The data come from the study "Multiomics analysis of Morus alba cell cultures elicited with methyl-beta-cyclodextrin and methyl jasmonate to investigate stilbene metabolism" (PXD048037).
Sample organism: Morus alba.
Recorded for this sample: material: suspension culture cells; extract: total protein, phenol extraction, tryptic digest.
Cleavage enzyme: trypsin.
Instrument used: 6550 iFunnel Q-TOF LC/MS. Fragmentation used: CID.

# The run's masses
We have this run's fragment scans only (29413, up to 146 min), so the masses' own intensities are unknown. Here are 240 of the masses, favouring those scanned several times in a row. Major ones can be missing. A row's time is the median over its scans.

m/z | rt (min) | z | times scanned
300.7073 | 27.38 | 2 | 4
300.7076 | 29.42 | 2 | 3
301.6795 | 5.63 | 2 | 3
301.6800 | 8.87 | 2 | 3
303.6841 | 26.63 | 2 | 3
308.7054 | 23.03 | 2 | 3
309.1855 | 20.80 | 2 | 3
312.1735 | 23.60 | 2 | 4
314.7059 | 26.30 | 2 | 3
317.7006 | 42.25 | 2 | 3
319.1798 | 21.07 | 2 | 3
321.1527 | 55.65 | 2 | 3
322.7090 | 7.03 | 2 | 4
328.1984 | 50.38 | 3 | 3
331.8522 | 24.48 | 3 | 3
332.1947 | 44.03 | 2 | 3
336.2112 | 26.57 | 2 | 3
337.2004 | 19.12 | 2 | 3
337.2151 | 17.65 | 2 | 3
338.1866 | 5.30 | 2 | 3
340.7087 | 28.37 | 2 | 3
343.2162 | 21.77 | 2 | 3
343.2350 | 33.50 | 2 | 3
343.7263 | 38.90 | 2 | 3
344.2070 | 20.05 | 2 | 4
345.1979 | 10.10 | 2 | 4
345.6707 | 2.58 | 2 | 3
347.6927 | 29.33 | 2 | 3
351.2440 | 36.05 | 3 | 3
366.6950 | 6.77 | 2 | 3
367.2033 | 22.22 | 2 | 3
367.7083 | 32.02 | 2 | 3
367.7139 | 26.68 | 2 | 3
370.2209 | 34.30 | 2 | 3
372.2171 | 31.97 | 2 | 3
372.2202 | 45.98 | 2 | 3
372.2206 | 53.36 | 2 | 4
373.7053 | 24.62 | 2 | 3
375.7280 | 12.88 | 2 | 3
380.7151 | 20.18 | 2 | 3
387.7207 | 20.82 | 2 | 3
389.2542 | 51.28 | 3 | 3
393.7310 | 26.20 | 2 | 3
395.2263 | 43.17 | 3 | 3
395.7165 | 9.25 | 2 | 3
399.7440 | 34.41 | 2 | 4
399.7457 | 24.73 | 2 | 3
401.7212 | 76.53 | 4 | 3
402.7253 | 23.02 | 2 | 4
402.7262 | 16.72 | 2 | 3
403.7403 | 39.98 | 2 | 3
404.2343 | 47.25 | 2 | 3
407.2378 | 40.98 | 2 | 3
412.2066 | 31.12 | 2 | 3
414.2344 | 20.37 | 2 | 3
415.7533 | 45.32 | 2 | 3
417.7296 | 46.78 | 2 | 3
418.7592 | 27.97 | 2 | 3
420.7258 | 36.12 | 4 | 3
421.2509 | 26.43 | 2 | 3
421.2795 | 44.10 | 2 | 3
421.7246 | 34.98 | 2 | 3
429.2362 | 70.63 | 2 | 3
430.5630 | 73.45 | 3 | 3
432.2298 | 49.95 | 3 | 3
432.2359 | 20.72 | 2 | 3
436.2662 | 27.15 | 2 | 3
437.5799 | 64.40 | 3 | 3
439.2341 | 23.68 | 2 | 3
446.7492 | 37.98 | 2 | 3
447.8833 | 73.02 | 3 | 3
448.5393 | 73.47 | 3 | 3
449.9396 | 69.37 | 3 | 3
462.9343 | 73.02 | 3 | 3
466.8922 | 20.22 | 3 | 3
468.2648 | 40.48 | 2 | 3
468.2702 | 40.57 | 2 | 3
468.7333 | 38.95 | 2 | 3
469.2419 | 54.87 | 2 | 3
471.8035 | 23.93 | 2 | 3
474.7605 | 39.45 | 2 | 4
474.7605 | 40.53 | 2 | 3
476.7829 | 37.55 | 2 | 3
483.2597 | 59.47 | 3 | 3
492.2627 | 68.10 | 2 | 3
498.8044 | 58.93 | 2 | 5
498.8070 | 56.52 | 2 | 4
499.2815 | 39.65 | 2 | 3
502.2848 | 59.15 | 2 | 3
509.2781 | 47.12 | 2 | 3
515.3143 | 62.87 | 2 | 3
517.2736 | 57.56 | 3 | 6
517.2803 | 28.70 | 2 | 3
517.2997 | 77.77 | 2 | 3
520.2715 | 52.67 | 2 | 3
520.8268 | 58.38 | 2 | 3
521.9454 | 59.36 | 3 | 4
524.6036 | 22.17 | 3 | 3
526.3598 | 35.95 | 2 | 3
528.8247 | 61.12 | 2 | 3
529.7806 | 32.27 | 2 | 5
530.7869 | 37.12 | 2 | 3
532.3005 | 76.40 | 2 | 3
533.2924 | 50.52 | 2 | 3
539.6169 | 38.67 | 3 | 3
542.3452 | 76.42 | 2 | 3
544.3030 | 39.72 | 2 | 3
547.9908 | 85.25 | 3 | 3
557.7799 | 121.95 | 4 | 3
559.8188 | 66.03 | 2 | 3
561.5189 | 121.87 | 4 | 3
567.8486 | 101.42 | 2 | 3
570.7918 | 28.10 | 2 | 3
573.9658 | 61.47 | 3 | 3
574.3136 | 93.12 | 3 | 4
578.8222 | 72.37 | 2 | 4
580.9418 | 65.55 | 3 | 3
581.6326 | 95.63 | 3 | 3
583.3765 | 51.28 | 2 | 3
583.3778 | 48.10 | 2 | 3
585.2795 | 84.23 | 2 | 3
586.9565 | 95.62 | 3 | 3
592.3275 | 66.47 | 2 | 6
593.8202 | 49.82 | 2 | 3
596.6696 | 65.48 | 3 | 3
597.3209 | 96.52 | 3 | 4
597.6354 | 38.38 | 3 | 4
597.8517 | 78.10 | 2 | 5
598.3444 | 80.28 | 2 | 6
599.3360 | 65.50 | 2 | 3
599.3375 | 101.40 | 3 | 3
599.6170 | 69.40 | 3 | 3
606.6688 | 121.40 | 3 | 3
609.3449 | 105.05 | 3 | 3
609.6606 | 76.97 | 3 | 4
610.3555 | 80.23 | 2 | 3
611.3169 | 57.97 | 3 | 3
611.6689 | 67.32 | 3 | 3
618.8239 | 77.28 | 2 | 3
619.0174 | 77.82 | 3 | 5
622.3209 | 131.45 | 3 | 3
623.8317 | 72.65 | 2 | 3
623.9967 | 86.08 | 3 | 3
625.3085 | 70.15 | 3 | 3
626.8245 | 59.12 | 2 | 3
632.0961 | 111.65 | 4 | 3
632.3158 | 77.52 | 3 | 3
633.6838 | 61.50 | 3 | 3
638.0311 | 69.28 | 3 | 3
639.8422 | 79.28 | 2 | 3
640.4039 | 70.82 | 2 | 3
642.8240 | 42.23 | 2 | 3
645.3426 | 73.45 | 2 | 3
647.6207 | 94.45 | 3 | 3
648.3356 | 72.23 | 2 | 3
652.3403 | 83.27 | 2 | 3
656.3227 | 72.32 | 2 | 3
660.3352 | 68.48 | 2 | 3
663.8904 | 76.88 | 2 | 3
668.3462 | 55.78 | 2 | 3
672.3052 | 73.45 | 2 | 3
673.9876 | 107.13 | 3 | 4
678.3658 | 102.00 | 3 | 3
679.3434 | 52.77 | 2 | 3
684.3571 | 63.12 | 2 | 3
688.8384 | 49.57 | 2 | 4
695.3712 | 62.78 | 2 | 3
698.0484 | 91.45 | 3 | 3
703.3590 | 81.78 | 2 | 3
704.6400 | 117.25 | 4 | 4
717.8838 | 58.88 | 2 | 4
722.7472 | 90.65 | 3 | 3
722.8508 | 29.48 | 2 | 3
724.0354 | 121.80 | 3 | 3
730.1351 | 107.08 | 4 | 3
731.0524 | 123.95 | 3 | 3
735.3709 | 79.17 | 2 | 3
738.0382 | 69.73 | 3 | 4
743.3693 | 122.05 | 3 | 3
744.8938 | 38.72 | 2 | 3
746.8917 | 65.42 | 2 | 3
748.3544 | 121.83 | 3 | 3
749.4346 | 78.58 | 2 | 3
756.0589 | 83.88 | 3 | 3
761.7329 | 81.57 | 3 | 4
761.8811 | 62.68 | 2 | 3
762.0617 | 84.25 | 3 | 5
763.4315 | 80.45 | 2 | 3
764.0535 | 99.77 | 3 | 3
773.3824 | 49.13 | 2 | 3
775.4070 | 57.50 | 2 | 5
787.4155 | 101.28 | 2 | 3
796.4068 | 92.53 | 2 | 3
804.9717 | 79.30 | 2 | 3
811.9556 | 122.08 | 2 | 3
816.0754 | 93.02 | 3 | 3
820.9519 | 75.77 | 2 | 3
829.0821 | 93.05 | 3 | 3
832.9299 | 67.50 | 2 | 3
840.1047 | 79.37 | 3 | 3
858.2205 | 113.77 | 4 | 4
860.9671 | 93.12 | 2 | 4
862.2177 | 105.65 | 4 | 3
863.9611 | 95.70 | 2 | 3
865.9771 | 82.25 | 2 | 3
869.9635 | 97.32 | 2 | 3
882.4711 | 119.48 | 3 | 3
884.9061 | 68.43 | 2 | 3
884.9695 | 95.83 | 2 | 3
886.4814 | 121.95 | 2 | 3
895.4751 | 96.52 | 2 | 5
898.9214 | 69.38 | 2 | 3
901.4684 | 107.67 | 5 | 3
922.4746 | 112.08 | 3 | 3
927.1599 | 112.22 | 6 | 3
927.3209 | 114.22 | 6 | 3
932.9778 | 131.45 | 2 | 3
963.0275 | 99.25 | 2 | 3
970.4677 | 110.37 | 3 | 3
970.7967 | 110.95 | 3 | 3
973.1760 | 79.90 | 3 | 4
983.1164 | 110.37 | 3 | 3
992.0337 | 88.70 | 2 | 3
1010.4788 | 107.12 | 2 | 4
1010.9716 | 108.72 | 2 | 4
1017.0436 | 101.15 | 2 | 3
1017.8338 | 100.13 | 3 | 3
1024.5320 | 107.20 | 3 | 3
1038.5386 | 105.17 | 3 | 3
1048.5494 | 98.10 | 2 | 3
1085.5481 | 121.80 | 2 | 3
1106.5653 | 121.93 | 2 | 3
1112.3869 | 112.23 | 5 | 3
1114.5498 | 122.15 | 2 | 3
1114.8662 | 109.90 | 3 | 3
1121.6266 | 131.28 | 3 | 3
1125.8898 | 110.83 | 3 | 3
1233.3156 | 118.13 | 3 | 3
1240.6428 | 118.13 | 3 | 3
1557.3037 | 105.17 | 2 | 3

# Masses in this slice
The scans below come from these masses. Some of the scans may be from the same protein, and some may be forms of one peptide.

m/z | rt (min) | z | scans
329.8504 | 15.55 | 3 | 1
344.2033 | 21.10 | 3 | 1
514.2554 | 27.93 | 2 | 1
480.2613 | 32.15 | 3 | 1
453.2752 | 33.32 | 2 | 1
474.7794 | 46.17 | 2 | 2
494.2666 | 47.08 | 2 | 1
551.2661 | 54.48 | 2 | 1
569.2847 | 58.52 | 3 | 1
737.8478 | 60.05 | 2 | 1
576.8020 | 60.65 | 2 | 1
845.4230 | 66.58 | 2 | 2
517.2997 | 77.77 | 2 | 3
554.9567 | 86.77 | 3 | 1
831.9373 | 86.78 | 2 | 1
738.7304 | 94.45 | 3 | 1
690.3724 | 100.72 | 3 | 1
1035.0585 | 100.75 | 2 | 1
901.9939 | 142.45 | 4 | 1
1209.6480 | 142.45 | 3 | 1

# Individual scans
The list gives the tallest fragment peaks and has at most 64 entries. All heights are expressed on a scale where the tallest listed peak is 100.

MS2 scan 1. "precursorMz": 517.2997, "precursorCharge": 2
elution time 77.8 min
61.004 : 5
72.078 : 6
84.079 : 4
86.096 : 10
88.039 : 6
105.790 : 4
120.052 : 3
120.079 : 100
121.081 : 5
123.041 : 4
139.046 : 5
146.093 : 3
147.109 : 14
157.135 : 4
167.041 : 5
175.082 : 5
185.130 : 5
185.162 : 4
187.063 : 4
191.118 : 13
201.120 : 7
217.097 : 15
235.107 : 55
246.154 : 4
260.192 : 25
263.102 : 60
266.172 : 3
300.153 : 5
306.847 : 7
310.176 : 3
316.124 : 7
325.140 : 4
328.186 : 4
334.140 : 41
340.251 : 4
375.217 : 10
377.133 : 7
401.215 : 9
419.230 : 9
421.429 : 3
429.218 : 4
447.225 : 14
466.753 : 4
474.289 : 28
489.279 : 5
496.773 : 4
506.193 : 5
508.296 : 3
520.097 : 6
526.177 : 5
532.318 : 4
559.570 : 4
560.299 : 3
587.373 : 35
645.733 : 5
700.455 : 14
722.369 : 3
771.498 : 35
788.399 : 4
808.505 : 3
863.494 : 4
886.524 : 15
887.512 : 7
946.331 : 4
Matches: {"FDALLVDLK": "99%"}
Annotation: 72.078 is imm(V); 86.096 is imm(L/I); 88.039 is imm(D); 120.079 is imm(F); 121.081 is imm(F) isotope; 235.107 is a2; 260.192 is y2; 263.102 is b2; 300.153 is int. DAL; 316.124 is b3-18; 328.186 is int. LVD; 334.140 is b3; 375.217 is y3; 419.230 is a4; 429.218 is b4-18; 447.225 is b4; 474.289 is y4; 508.296 is precursor-18^2+; 560.299 is b5; 587.373 is y5; 700.455 is y6; 771.498 is y7; 886.524 is y8

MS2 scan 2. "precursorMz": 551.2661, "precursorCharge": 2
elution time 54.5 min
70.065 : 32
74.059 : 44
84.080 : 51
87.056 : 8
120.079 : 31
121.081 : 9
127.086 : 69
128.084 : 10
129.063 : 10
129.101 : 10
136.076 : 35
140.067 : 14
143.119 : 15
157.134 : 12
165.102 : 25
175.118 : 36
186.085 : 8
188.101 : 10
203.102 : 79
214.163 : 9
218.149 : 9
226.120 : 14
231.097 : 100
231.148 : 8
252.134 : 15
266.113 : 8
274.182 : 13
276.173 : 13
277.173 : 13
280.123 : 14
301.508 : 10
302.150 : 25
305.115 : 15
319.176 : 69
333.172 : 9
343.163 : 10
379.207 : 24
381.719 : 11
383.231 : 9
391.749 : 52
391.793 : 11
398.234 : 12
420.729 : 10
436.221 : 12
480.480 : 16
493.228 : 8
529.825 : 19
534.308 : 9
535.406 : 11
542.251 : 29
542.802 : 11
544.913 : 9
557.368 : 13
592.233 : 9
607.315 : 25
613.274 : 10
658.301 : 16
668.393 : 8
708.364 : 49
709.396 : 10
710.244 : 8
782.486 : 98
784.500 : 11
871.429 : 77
Matches: {"TEYTDIFGR": "99%"}
Annotation: 74.059 is a1; 120.079 is imm(F); 136.076 is imm(Y); 175.118 is y1; 203.102 is a2; 231.097 is b2; 379.207 is y3; 436.221 is y7^2+; 493.228 is int. YTDI; 542.251 is precursor-18^2+; 607.315 is y5; 708.364 is y6; 871.429 is y7

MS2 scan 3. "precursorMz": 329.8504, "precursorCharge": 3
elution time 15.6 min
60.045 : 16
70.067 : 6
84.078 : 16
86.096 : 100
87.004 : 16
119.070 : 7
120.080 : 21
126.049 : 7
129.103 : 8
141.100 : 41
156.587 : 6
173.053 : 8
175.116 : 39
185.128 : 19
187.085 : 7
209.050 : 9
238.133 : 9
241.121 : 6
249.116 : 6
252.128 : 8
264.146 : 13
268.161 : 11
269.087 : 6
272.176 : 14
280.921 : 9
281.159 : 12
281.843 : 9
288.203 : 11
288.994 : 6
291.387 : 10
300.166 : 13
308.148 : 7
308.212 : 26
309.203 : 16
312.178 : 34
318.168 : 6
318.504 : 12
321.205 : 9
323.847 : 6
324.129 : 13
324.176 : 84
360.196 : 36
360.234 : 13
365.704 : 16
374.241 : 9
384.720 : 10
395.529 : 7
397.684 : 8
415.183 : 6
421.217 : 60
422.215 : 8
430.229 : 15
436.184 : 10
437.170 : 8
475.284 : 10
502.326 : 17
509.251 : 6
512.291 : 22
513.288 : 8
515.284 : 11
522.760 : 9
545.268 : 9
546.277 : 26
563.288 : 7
Matches: {"KEFASLHR": "99%"}
Annotation: 60.045 is imm(S); 86.096 is imm(L/I); 120.080 is imm(F); 175.116 is y1; 241.121 is b2-17; 312.178 is y2; 323.847 is precursor-18^3+; 324.176 is precursor-17^3+; 365.704 is y6^2+; 421.217 is y7-18^2+; 430.229 is y7^2+; 512.291 is y4; 545.268 is b5-18; 563.288 is b5

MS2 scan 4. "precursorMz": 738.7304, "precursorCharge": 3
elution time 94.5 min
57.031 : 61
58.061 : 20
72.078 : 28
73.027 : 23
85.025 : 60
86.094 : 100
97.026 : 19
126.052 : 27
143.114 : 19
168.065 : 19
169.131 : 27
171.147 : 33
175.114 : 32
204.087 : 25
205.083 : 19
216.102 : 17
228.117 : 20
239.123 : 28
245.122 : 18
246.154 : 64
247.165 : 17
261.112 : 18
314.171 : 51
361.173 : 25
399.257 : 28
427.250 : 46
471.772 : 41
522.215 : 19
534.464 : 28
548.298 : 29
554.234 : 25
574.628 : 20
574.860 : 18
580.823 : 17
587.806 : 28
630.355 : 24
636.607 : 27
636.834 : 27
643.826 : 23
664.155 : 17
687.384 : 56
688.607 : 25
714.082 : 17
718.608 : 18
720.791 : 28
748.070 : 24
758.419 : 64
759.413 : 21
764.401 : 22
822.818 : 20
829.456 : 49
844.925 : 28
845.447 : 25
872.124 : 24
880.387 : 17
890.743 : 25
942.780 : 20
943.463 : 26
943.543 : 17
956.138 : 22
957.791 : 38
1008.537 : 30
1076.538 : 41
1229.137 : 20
Matches: {"VVDLVGDQDIPVIAAGGIVDAR plus a sodium ion in place of a proton (+21.982 Da), site not determined": "90%"}
Annotation: 86.094 is imm(L/I); 171.147 is a2; 246.154 is y2; 314.171 is b3; 427.250 is b4; 471.772 is y10^2+; 630.355 is y6; 687.384 is y7; 758.419 is y8; 829.456 is y9; 844.925 is y17^2+; 1008.537 is y20^2+; 1076.538 is b10

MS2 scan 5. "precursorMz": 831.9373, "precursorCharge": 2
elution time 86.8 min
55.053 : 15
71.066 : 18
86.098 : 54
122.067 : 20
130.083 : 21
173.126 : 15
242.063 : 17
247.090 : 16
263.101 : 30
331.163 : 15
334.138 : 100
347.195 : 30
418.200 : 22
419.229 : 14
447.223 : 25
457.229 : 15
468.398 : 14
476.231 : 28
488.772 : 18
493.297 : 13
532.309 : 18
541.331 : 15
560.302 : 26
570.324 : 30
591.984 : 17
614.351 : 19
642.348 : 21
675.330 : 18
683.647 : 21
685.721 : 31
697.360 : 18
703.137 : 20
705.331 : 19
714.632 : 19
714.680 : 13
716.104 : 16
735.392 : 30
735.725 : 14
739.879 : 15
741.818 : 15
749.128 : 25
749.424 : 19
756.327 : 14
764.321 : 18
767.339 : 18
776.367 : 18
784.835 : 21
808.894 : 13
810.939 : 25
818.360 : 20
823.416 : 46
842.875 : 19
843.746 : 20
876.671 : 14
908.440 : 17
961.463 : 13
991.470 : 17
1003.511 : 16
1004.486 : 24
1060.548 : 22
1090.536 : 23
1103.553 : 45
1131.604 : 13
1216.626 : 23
Compared with scan 1, the neutral mass is about 629.28 Da heavier. Recurring here: scan 1's b2, b3, b4 and b5. Moved by the same mass: that scan's y3 to 1004.486 (y8 here), y4 to 1103.553 (y9 here), y5 to 1216.626 (y10 here).
Matches: {"FDALLVDLK[Carbamyl]EAEEK": "85%"}
Annotation: 86.098 is imm(L/I); 263.101 is b2; 334.138 is b3; 419.229 is a4; 447.223 is b4; 476.231 is y4; 532.309 is a5; 560.302 is b5; 776.367 is y6; 823.416 is precursor-17^2+; 1004.486 is y8; 1103.553 is y9; 1216.626 is y10

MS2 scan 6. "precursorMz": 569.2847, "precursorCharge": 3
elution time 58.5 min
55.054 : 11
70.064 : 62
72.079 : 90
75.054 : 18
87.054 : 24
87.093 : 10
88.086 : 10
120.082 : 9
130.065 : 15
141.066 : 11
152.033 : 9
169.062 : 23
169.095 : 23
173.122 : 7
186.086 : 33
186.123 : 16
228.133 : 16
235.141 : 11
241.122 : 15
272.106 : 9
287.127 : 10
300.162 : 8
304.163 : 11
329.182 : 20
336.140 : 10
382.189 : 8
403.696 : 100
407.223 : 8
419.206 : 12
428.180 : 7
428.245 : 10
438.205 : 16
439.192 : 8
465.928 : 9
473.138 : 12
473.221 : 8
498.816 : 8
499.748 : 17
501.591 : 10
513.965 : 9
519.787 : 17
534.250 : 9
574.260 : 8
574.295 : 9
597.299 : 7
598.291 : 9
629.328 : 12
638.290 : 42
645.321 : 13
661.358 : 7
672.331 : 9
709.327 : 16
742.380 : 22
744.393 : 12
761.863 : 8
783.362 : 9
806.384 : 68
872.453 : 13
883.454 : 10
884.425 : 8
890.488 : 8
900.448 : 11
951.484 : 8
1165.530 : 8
Matches: {"GQTWTLNVPAGTSM[Oxidation]AR": "90%"}
Annotation: 70.064 is imm(P); 72.079 is imm(V); 87.054 is imm(N); 169.062 is b2-17; 169.095 is int. PA; 186.086 is b2; 228.133 is int. LN; 329.182 is int. TLN; 403.696 is y8^2+; 473.221 is b4; 574.260 is b5; 574.295 is y6-64; 638.290 is y6; 709.327 is y7; 742.380 is y8-64; 806.384 is y8; 900.448 is b8

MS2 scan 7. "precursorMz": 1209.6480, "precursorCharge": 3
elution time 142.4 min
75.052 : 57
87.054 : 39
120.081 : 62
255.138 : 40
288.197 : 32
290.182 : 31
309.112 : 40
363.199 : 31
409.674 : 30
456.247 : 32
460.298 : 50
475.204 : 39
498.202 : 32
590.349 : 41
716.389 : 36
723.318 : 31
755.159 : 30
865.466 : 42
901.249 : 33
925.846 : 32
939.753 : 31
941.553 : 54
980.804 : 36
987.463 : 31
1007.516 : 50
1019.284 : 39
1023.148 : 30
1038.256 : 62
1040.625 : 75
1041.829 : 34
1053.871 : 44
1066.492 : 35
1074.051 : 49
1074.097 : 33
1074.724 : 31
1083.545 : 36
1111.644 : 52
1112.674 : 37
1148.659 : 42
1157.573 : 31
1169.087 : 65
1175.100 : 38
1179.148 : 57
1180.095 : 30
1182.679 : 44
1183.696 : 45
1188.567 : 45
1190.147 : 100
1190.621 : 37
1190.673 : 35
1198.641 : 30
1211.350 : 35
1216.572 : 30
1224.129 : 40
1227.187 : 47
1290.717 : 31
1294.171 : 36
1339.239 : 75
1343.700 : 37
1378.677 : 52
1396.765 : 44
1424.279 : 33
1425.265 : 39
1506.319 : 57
Matches: {"GILGFEYGIVQAPLGPDISGPELVAAVANAGGLGLLR with a sodium ion in place of a proton (+21.982 Da) (unlocalised)": "40%"}
Annotation: 87.054 is imm(N); 120.081 is imm(F); 288.197 is y2; 941.553 is y10; 1040.625 is y11; 1111.644 is y12; 1182.679 is y13; 1190.147 is y25^2+; 1339.239 is y28^2+; 1424.279 is y30^2+

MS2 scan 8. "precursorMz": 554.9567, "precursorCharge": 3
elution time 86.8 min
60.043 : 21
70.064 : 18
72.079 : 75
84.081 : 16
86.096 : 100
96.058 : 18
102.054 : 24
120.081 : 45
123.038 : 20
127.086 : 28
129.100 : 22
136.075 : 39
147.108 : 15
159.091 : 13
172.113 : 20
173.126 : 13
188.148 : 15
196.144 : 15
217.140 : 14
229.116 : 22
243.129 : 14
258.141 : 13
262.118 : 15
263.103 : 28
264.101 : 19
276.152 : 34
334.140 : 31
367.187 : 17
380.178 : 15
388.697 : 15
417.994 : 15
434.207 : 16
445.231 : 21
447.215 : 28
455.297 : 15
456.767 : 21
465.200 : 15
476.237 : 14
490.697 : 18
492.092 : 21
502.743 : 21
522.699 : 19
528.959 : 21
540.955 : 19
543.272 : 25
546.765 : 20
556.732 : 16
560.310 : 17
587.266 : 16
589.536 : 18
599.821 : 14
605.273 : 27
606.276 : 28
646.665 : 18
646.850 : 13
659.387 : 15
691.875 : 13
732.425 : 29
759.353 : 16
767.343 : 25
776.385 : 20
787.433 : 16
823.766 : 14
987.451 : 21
Same neutral mass as scan 5, in a different charge state and at about the same time. Recurring here: scan 5's b2, b3, b4, b5, y4 and y6.
Matches: {"FDALLVDLK[Carbamyl]EAEEK": "90%"}
Annotation: 72.079 is imm(V); 84.081 is imm(K-17); 86.096 is imm(L/I); 102.054 is imm(E); 120.081 is imm(F); 258.141 is y2-18; 263.103 is b2; 276.152 is y2; 334.140 is b3; 380.178 is y6-17^2+; 388.697 is y6^2+; 445.231 is y7^2+; 447.215 is b4; 476.237 is y4; 502.743 is y8^2+; 543.272 is y9-18^2+; 560.310 is b5; 587.266 is y5-18; 599.821 is y10-18^2+; 605.273 is y5; 659.387 is b6; 691.875 is y12-18^2+; 759.353 is y6-17; 776.385 is y6; 987.451 is y8-17

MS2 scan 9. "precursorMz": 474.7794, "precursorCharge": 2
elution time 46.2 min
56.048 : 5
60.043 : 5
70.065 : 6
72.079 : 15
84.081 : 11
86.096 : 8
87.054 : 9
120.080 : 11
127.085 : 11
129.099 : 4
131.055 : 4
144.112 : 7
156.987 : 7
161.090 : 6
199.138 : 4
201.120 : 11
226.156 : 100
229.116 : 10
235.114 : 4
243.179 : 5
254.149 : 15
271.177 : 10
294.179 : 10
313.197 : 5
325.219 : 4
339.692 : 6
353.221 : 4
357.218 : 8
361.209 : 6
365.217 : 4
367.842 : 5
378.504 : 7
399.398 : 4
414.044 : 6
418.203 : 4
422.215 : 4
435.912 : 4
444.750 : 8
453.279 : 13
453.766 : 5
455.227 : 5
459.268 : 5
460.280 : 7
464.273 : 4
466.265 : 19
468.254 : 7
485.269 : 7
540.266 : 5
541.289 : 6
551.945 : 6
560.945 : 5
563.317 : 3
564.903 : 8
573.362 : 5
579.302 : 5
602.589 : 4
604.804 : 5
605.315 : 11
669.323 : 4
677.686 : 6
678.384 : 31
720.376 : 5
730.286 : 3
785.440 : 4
Matches: {"K[Carbamyl]VVDVAFK": "90%"}
Annotation: 72.079 is imm(V); 84.081 is imm(K-17); 120.080 is imm(F); 144.112 is a1; 243.179 is a2; 254.149 is b2-17; 271.177 is b2; 294.179 is y2; 339.692 is y6^2+; 353.221 is b3-17; 365.217 is y3; 466.265 is precursor-17^2+; 485.269 is b4; 678.384 is y6

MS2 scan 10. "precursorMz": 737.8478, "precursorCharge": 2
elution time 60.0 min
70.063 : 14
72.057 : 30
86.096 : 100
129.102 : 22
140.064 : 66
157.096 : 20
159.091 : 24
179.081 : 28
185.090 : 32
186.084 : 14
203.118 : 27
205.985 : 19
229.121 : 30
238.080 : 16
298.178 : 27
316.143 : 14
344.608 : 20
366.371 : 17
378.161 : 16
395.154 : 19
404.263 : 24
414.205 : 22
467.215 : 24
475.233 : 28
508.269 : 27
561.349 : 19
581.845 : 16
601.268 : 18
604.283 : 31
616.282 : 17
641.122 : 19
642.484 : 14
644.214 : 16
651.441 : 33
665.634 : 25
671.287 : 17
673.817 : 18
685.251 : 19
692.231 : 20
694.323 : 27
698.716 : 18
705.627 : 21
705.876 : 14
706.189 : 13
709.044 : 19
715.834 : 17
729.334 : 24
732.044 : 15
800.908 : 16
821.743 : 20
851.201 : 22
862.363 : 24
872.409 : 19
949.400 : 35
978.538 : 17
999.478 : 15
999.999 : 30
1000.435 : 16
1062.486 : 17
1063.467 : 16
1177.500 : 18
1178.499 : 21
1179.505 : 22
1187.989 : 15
Matches: {"SPLDLSEEEWNR": "99%"}
Annotation: 70.063 is imm(P); 86.096 is imm(L/I); 157.096 is a2; 159.091 is imm(W); 185.090 is b2; 298.178 is b3; 475.233 is y3; 508.269 is b5-18; 604.283 is y4; 694.323 is y11^2+; 729.334 is precursor-17^2+; 862.363 is y6; 949.400 is y7; 1000.435 is b9; 1062.486 is y8; 1177.500 is y9; 1178.499 is y9 isotope; 1179.505 is y9 2nd isotope

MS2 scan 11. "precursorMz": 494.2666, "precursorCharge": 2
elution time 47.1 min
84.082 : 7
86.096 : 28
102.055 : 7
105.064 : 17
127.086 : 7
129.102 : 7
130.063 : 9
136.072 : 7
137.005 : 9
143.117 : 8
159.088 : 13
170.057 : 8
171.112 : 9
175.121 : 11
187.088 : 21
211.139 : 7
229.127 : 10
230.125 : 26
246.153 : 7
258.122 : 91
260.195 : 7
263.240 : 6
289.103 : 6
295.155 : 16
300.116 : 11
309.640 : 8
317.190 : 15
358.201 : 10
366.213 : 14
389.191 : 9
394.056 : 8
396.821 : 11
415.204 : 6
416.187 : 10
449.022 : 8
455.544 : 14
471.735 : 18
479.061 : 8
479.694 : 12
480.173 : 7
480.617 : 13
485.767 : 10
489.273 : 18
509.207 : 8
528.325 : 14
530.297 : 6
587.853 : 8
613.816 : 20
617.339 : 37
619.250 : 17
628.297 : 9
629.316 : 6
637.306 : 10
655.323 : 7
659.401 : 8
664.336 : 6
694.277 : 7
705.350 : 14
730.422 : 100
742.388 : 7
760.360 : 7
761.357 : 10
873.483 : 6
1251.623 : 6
Matches: {"AWLSNVAAR": "90%"}
Annotation: 86.096 is imm(L/I); 143.117 is int. VA-28; 171.112 is int. VA; 175.121 is y1; 229.127 is y2-17; 230.125 is a2; 246.153 is y2; 258.122 is b2; 317.190 is y3; 485.767 is precursor-17^2+; 530.297 is y5; 617.339 is y6; 730.422 is y7; 742.388 is b7

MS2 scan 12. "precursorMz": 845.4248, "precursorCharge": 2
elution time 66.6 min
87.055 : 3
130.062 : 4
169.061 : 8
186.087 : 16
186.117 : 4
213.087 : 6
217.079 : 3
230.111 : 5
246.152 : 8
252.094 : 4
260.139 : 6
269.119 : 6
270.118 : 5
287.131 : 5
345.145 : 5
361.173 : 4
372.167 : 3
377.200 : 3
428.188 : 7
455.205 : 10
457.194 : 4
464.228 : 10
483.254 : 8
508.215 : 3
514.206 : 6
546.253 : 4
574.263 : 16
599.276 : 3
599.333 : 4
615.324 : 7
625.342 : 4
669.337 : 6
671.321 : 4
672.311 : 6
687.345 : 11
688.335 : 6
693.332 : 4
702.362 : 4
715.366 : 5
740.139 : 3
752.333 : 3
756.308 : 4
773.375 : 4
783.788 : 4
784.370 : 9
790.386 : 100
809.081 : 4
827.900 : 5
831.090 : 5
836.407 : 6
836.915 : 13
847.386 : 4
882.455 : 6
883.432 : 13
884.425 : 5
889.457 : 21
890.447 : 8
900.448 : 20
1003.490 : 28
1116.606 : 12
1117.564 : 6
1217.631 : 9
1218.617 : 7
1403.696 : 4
Compared with scan 6, the neutral mass is about 16.00 Da lighter. Shared peaks include that scan's b2, b5 and b8. Shifted by that mass: scan 6's y7 to 693.332, y8 to 790.386.
Matches: {"GQTWTLNVPAGTSMAR": "99%"}
Annotation: 87.055 is imm(N); 169.061 is b2-17; 186.087 is b2; 246.152 is y2; 269.119 is b3-18; 287.131 is b3; 377.200 is y3; 455.205 is b4-18; 464.228 is y4; 574.263 is b5; 669.337 is b6-18; 687.345 is b6; 693.332 is y7; 702.362 is y13^2+; 773.375 is y8-17; 784.370 is b7-17; 790.386 is y8; 836.407 is precursor-18^2+; 836.915 is precursor-17^2+; 882.455 is b8-18; 883.432 is b8-17; 889.457 is y9; 900.448 is b8; 1003.490 is y10; 1217.631 is y12; 1403.696 is y13

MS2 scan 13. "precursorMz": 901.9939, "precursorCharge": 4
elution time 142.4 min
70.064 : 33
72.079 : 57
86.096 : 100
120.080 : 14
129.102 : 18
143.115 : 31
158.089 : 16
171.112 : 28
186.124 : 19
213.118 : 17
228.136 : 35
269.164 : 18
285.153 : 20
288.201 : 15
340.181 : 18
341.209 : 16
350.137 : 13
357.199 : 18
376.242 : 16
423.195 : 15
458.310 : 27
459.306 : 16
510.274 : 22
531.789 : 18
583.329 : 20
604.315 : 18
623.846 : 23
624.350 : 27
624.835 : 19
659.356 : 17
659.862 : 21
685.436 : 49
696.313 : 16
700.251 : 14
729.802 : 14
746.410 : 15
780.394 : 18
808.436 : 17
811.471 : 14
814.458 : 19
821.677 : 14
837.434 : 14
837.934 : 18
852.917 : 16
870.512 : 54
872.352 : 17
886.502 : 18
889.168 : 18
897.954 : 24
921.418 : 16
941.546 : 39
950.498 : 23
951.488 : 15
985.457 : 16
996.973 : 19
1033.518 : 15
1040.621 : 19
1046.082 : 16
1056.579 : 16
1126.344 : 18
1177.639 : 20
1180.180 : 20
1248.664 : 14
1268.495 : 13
Matches: {"GILGFEYGIVQAPLGPDISGPELVAAVANAGGLGLLR": "90%"}
Annotation: 70.064 is imm(P); 72.079 is imm(V); 86.096 is imm(L/I); 120.080 is imm(F); 171.112 is b2; 228.136 is int. GGL; 285.153 is int. VAN; 288.201 is y2; 350.137 is int. EYG; 458.310 is y4; 583.329 is y13-17^2+; 685.436 is y7; 780.394 is b7; 870.512 is y9; 941.546 is y10; 950.498 is b9; 1040.621 is y11; 1177.639 is b11; 1248.664 is b12

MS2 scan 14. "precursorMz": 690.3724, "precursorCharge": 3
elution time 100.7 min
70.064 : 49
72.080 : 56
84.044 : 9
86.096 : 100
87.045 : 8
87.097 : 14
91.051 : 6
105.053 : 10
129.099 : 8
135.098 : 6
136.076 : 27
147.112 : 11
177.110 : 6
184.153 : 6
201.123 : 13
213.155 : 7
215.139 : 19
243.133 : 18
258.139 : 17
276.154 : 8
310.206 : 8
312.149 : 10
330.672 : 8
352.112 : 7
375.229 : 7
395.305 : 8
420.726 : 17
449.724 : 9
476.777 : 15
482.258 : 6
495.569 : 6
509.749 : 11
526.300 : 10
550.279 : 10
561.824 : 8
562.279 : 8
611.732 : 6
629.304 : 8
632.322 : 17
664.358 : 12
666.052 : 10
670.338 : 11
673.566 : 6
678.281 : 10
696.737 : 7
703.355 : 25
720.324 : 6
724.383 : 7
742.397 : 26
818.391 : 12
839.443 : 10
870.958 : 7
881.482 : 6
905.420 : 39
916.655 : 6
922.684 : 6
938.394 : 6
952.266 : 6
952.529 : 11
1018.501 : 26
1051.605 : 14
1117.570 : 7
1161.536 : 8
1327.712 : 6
Matches: {"IESVAELPLVISDAAEGVEK": "99%"}
Annotation: 70.064 is imm(P); 72.080 is imm(V); 84.044 is imm(E-18); 86.096 is imm(L/I); 147.112 is y1; 201.123 is int. IS; 215.139 is a2; 243.133 is b2; 276.154 is y2; 375.229 is y3; 482.258 is b5-18; 509.749 is y10^2+; 550.279 is y11-18^2+; 629.304 is b6; 632.322 is y6; 664.358 is y13^2+; 703.355 is y7; 724.383 is b7-18; 742.397 is b7; 818.391 is y8; 839.443 is b8; 905.420 is y9; 952.529 is b9; 1018.501 is y10; 1051.605 is b10; 1117.570 is y11; 1327.712 is y13

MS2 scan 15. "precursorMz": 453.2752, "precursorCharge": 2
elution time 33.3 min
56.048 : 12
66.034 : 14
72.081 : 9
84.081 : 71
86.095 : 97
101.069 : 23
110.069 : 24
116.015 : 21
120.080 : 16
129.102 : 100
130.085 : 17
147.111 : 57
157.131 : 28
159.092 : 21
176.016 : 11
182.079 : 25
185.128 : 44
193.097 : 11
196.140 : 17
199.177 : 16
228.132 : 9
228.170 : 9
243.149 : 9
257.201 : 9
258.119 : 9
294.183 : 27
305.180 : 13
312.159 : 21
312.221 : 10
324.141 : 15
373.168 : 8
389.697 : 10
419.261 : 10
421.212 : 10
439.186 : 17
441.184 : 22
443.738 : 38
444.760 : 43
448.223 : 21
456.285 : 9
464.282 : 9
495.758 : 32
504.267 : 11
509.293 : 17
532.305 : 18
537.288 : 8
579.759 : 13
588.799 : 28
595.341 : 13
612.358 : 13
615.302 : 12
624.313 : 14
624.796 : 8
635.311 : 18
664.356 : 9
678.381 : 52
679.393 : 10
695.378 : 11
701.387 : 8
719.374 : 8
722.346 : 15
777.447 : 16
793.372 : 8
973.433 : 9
Compared with scan 9, the neutral mass is about 43.01 Da lighter. Shared peaks include scan 9's y2 and y6. Moved by the same mass: scan 9's b2 to 228.170.
Matches: {"KVVDVAFK": "99%"}
Annotation: 72.081 is imm(V); 84.081 is imm(K-17); 120.080 is imm(F); 129.102 is y1-18; 130.085 is y1-17; 147.111 is y1; 228.170 is b2; 294.183 is y2; 444.760 is precursor-17^2+; 464.282 is y4; 595.341 is b6-17; 678.381 is y6; 777.447 is y7

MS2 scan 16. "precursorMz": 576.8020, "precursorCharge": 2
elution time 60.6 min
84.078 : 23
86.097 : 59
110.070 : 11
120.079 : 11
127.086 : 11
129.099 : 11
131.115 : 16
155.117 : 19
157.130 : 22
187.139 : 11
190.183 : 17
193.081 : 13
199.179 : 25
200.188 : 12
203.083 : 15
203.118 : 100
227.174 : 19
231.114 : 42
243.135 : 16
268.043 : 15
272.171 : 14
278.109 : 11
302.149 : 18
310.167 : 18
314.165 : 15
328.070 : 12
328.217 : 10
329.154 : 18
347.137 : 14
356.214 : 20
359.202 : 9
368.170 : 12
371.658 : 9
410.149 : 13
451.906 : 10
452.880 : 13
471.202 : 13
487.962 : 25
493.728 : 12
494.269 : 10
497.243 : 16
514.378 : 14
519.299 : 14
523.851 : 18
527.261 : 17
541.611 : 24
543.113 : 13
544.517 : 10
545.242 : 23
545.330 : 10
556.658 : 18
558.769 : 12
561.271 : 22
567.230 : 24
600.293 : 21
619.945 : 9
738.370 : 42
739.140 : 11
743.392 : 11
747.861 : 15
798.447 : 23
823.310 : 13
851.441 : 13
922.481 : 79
Matches: {"VMAIELGEYK": "90%"}
Annotation: 86.097 is imm(L/I); 203.118 is a2; 231.114 is b2; 302.149 is b3; 310.167 is y2; 314.165 is int. AIE; 356.214 is int. IEL; 527.261 is y9^2+; 738.370 is y6; 851.441 is y7; 922.481 is y8

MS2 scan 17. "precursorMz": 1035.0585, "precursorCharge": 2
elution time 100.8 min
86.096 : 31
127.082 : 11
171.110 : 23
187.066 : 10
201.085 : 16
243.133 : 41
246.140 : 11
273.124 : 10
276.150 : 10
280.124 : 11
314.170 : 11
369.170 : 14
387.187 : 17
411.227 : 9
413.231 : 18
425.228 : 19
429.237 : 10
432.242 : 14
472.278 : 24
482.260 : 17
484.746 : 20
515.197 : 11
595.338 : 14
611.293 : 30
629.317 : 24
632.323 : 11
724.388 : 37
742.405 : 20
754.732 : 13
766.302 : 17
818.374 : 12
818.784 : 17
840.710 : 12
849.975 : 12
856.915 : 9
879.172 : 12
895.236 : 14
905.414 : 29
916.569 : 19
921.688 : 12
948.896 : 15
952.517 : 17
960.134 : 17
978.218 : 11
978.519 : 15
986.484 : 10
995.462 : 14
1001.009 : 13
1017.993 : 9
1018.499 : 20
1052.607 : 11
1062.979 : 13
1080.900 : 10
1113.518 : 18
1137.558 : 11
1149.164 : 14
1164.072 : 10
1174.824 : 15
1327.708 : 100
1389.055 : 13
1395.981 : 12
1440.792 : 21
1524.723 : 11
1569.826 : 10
Same neutral mass as scan 14, in a different charge state and at about the same time. The peaks in common include scan 14's b7, b9, y2, y6, y8, y9, y10 and y13.
Matches: {"IESVAELPLVISDAAEGVEK": "99%"}
Annotation: 86.096 is imm(L/I); 201.085 is int. AE; 243.133 is b2; 276.150 is y2; 314.170 is int. AEL; 387.187 is int. ESVA; 411.227 is b4-18; 429.237 is b4; 432.242 is y4; 482.260 is b5-18; 611.293 is b6-18; 629.317 is b6; 632.323 is y6; 724.388 is b7-18; 742.405 is b7; 818.374 is y8; 905.414 is y9; 952.517 is b9; 978.519 is y19^2+; 1018.499 is y10; 1327.708 is y13; 1440.792 is y14; 1569.826 is y15

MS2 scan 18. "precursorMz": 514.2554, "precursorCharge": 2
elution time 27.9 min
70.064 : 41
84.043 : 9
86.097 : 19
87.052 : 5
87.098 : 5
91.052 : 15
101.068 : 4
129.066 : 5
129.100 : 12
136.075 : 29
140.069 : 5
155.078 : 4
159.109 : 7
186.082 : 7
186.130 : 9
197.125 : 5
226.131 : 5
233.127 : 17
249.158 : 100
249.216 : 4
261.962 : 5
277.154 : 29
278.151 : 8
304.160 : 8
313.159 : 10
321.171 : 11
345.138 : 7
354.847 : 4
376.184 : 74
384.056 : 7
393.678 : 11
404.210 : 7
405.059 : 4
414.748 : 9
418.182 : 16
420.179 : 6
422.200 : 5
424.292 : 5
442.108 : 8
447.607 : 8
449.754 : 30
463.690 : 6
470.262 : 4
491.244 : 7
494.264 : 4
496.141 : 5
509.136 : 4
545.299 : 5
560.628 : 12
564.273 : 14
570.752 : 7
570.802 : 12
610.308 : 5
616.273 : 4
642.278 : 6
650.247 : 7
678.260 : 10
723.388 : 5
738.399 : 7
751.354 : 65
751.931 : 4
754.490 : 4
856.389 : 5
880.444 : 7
Matches: unidentified

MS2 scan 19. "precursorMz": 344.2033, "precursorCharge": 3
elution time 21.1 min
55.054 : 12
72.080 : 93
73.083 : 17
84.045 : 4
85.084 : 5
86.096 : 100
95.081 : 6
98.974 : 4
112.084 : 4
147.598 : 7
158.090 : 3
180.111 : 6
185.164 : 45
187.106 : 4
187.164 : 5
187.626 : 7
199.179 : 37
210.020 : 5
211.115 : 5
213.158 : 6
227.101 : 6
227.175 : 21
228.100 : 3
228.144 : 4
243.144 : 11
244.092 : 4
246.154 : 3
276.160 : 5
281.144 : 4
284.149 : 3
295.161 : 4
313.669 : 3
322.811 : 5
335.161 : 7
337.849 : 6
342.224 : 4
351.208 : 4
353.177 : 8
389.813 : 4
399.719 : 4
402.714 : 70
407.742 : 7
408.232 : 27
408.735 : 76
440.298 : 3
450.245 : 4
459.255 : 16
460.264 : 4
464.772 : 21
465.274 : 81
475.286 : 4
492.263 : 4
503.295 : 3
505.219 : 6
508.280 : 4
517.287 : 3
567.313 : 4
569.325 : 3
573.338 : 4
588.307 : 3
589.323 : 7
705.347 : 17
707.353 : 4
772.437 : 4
Matches: {"LLVSDEARK": "80%"}
Annotation: 72.080 is imm(V); 73.083 is imm(V) isotope; 84.045 is imm(E-18); 86.096 is imm(L/I); 185.164 is int. LV-28; 187.106 is int. VS; 187.626 is y3^2+; 199.179 is a2; 213.158 is int. LV; 227.175 is b2; 228.144 is int. AR; 243.144 is y4-18^2+; 353.177 is y6^2+; 402.714 is y7^2+; 450.245 is y8-18^2+; 459.255 is y8^2+; 503.295 is y4; 705.347 is y6

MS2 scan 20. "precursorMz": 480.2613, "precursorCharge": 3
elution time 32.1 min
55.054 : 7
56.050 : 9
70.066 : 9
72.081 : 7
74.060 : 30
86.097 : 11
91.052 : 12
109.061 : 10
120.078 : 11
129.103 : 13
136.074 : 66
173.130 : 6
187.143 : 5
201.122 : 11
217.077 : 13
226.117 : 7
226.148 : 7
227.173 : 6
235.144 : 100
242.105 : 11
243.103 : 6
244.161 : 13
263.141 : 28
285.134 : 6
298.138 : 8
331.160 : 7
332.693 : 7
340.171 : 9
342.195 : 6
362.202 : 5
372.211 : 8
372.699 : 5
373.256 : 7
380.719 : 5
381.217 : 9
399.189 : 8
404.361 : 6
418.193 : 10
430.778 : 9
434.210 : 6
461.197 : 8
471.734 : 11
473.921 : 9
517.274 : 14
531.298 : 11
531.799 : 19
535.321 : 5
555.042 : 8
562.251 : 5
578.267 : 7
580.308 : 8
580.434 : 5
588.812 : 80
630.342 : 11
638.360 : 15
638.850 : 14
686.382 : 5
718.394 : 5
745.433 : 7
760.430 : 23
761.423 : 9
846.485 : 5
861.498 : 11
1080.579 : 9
Matches: {"YVDTVTPQYKPK": "99%"}
Annotation: 70.066 is imm(P); 72.081 is imm(V); 74.060 is y1^2+; 129.103 is y1-18; 136.074 is imm(Y); 201.122 is int. TV; 226.117 is int. PQ; 235.144 is a2; 244.161 is y2; 263.141 is b2; 372.211 is y6-17^2+; 380.719 is y6^2+; 461.197 is b4-18; 517.274 is int. PQYK; 531.298 is y9^2+; 535.321 is y4; 580.308 is y10-17^2+; 588.812 is y10^2+; 638.360 is y11^2+; 760.430 is y6; 861.498 is y7

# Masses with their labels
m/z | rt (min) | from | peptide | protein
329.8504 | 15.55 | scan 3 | KEFASLHR | ATP synthase subunit d, mitochondrial (W9SNX9)
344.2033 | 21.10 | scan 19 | LLVSDEARK (uncertain) | ATP synthase subunit d, mitochondrial (W9SNX9), if the peptide is right
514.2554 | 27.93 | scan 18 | unknown | -
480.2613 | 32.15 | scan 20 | YVDTVTPQYKPK | ATP synthase subunit d, mitochondrial (W9SNX9)
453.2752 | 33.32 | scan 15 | KVVDVAFK | ATP synthase subunit d, mitochondrial (W9SNX9)
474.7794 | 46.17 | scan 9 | K[Carbamyl]VVDVAFK | ATP synthase subunit d, mitochondrial (W9SNX9)
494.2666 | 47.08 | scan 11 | AWLSNVAAR | 3-oxoacyl-[acyl-carrier-protein] reductase FabG (W9SM73)
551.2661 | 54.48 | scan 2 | TEYTDIFGR | Putative nitronate monooxygenase (W9SAP4)
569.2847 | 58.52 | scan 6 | GQTWTLNVPAGTSM[Oxidation]AR | Osmotin (V5XVK5)
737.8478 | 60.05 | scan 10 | SPLDLSEEEWNR | 3-oxoacyl-[acyl-carrier-protein] reductase FabG (W9SM73)
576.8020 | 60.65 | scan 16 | VMAIELGEYK | 3-oxoacyl-[acyl-carrier-protein] reductase FabG (W9SM73)
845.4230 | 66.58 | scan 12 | GQTWTLNVPAGTSMAR | Osmotin (V5XVK5)
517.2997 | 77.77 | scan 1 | FDALLVDLK | ATP synthase subunit d, mitochondrial (W9SNX9)
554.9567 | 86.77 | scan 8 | FDALLVDLK[Carbamyl]EAEEK | ATP synthase subunit d, mitochondrial (W9SNX9)
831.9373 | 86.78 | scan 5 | FDALLVDLK[Carbamyl]EAEEK | ATP synthase subunit d, mitochondrial (W9SNX9)
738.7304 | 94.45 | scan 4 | VVDLVGDQDIPVIAAGGIVDAR, carrying a sodium ion in place of a proton (+21.982 Da) at an undetermined site | Putative nitronate monooxygenase (W9SAP4)
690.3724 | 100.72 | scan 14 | IESVAELPLVISDAAEGVEK | 60S ribosomal protein L4 (W9S2S7)
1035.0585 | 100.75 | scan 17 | IESVAELPLVISDAAEGVEK | 60S ribosomal protein L4 (W9S2S7)
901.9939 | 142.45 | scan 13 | GILGFEYGIVQAPLGPDISGPELVAAVANAGGLGLLR | Putative nitronate monooxygenase (W9SAP4)
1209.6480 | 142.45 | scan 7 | GILGFEYGIVQAPLGPDISGPELVAAVANAGGLGLLR plus a sodium ion in place of a proton (+21.982 Da), site not determined (only a guess) | Putative nitronate monooxygenase (W9SAP4), if the peptide is right

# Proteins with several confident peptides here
- Scans 1, 3, 5, 8, 9, 15 and 20: 5 peptides of ATP synthase subunit d, mitochondrial (L484_014126, W9SNX9, Morus notabilis). These scans cover residues 7-14, 35-42 and 91-116 of its 168 residues. Scan 19 may belong here too.
- Scans 2, 4 and 13: 3 peptides of Putative nitronate monooxygenase (L484_010808, W9SAP4, Morus notabilis). These scans cover residues 5-41, 158-179 and 220-228 of its 332 residues. Scan 7 may belong here too.
- Scans 10, 11 and 16: 3 peptides of 3-oxoacyl-[acyl-carrier-protein] reductase FabG (L484_014679, W9SM73, Morus notabilis). These scans cover residues 134-145, 207-216 and 239-247 of its 488 residues.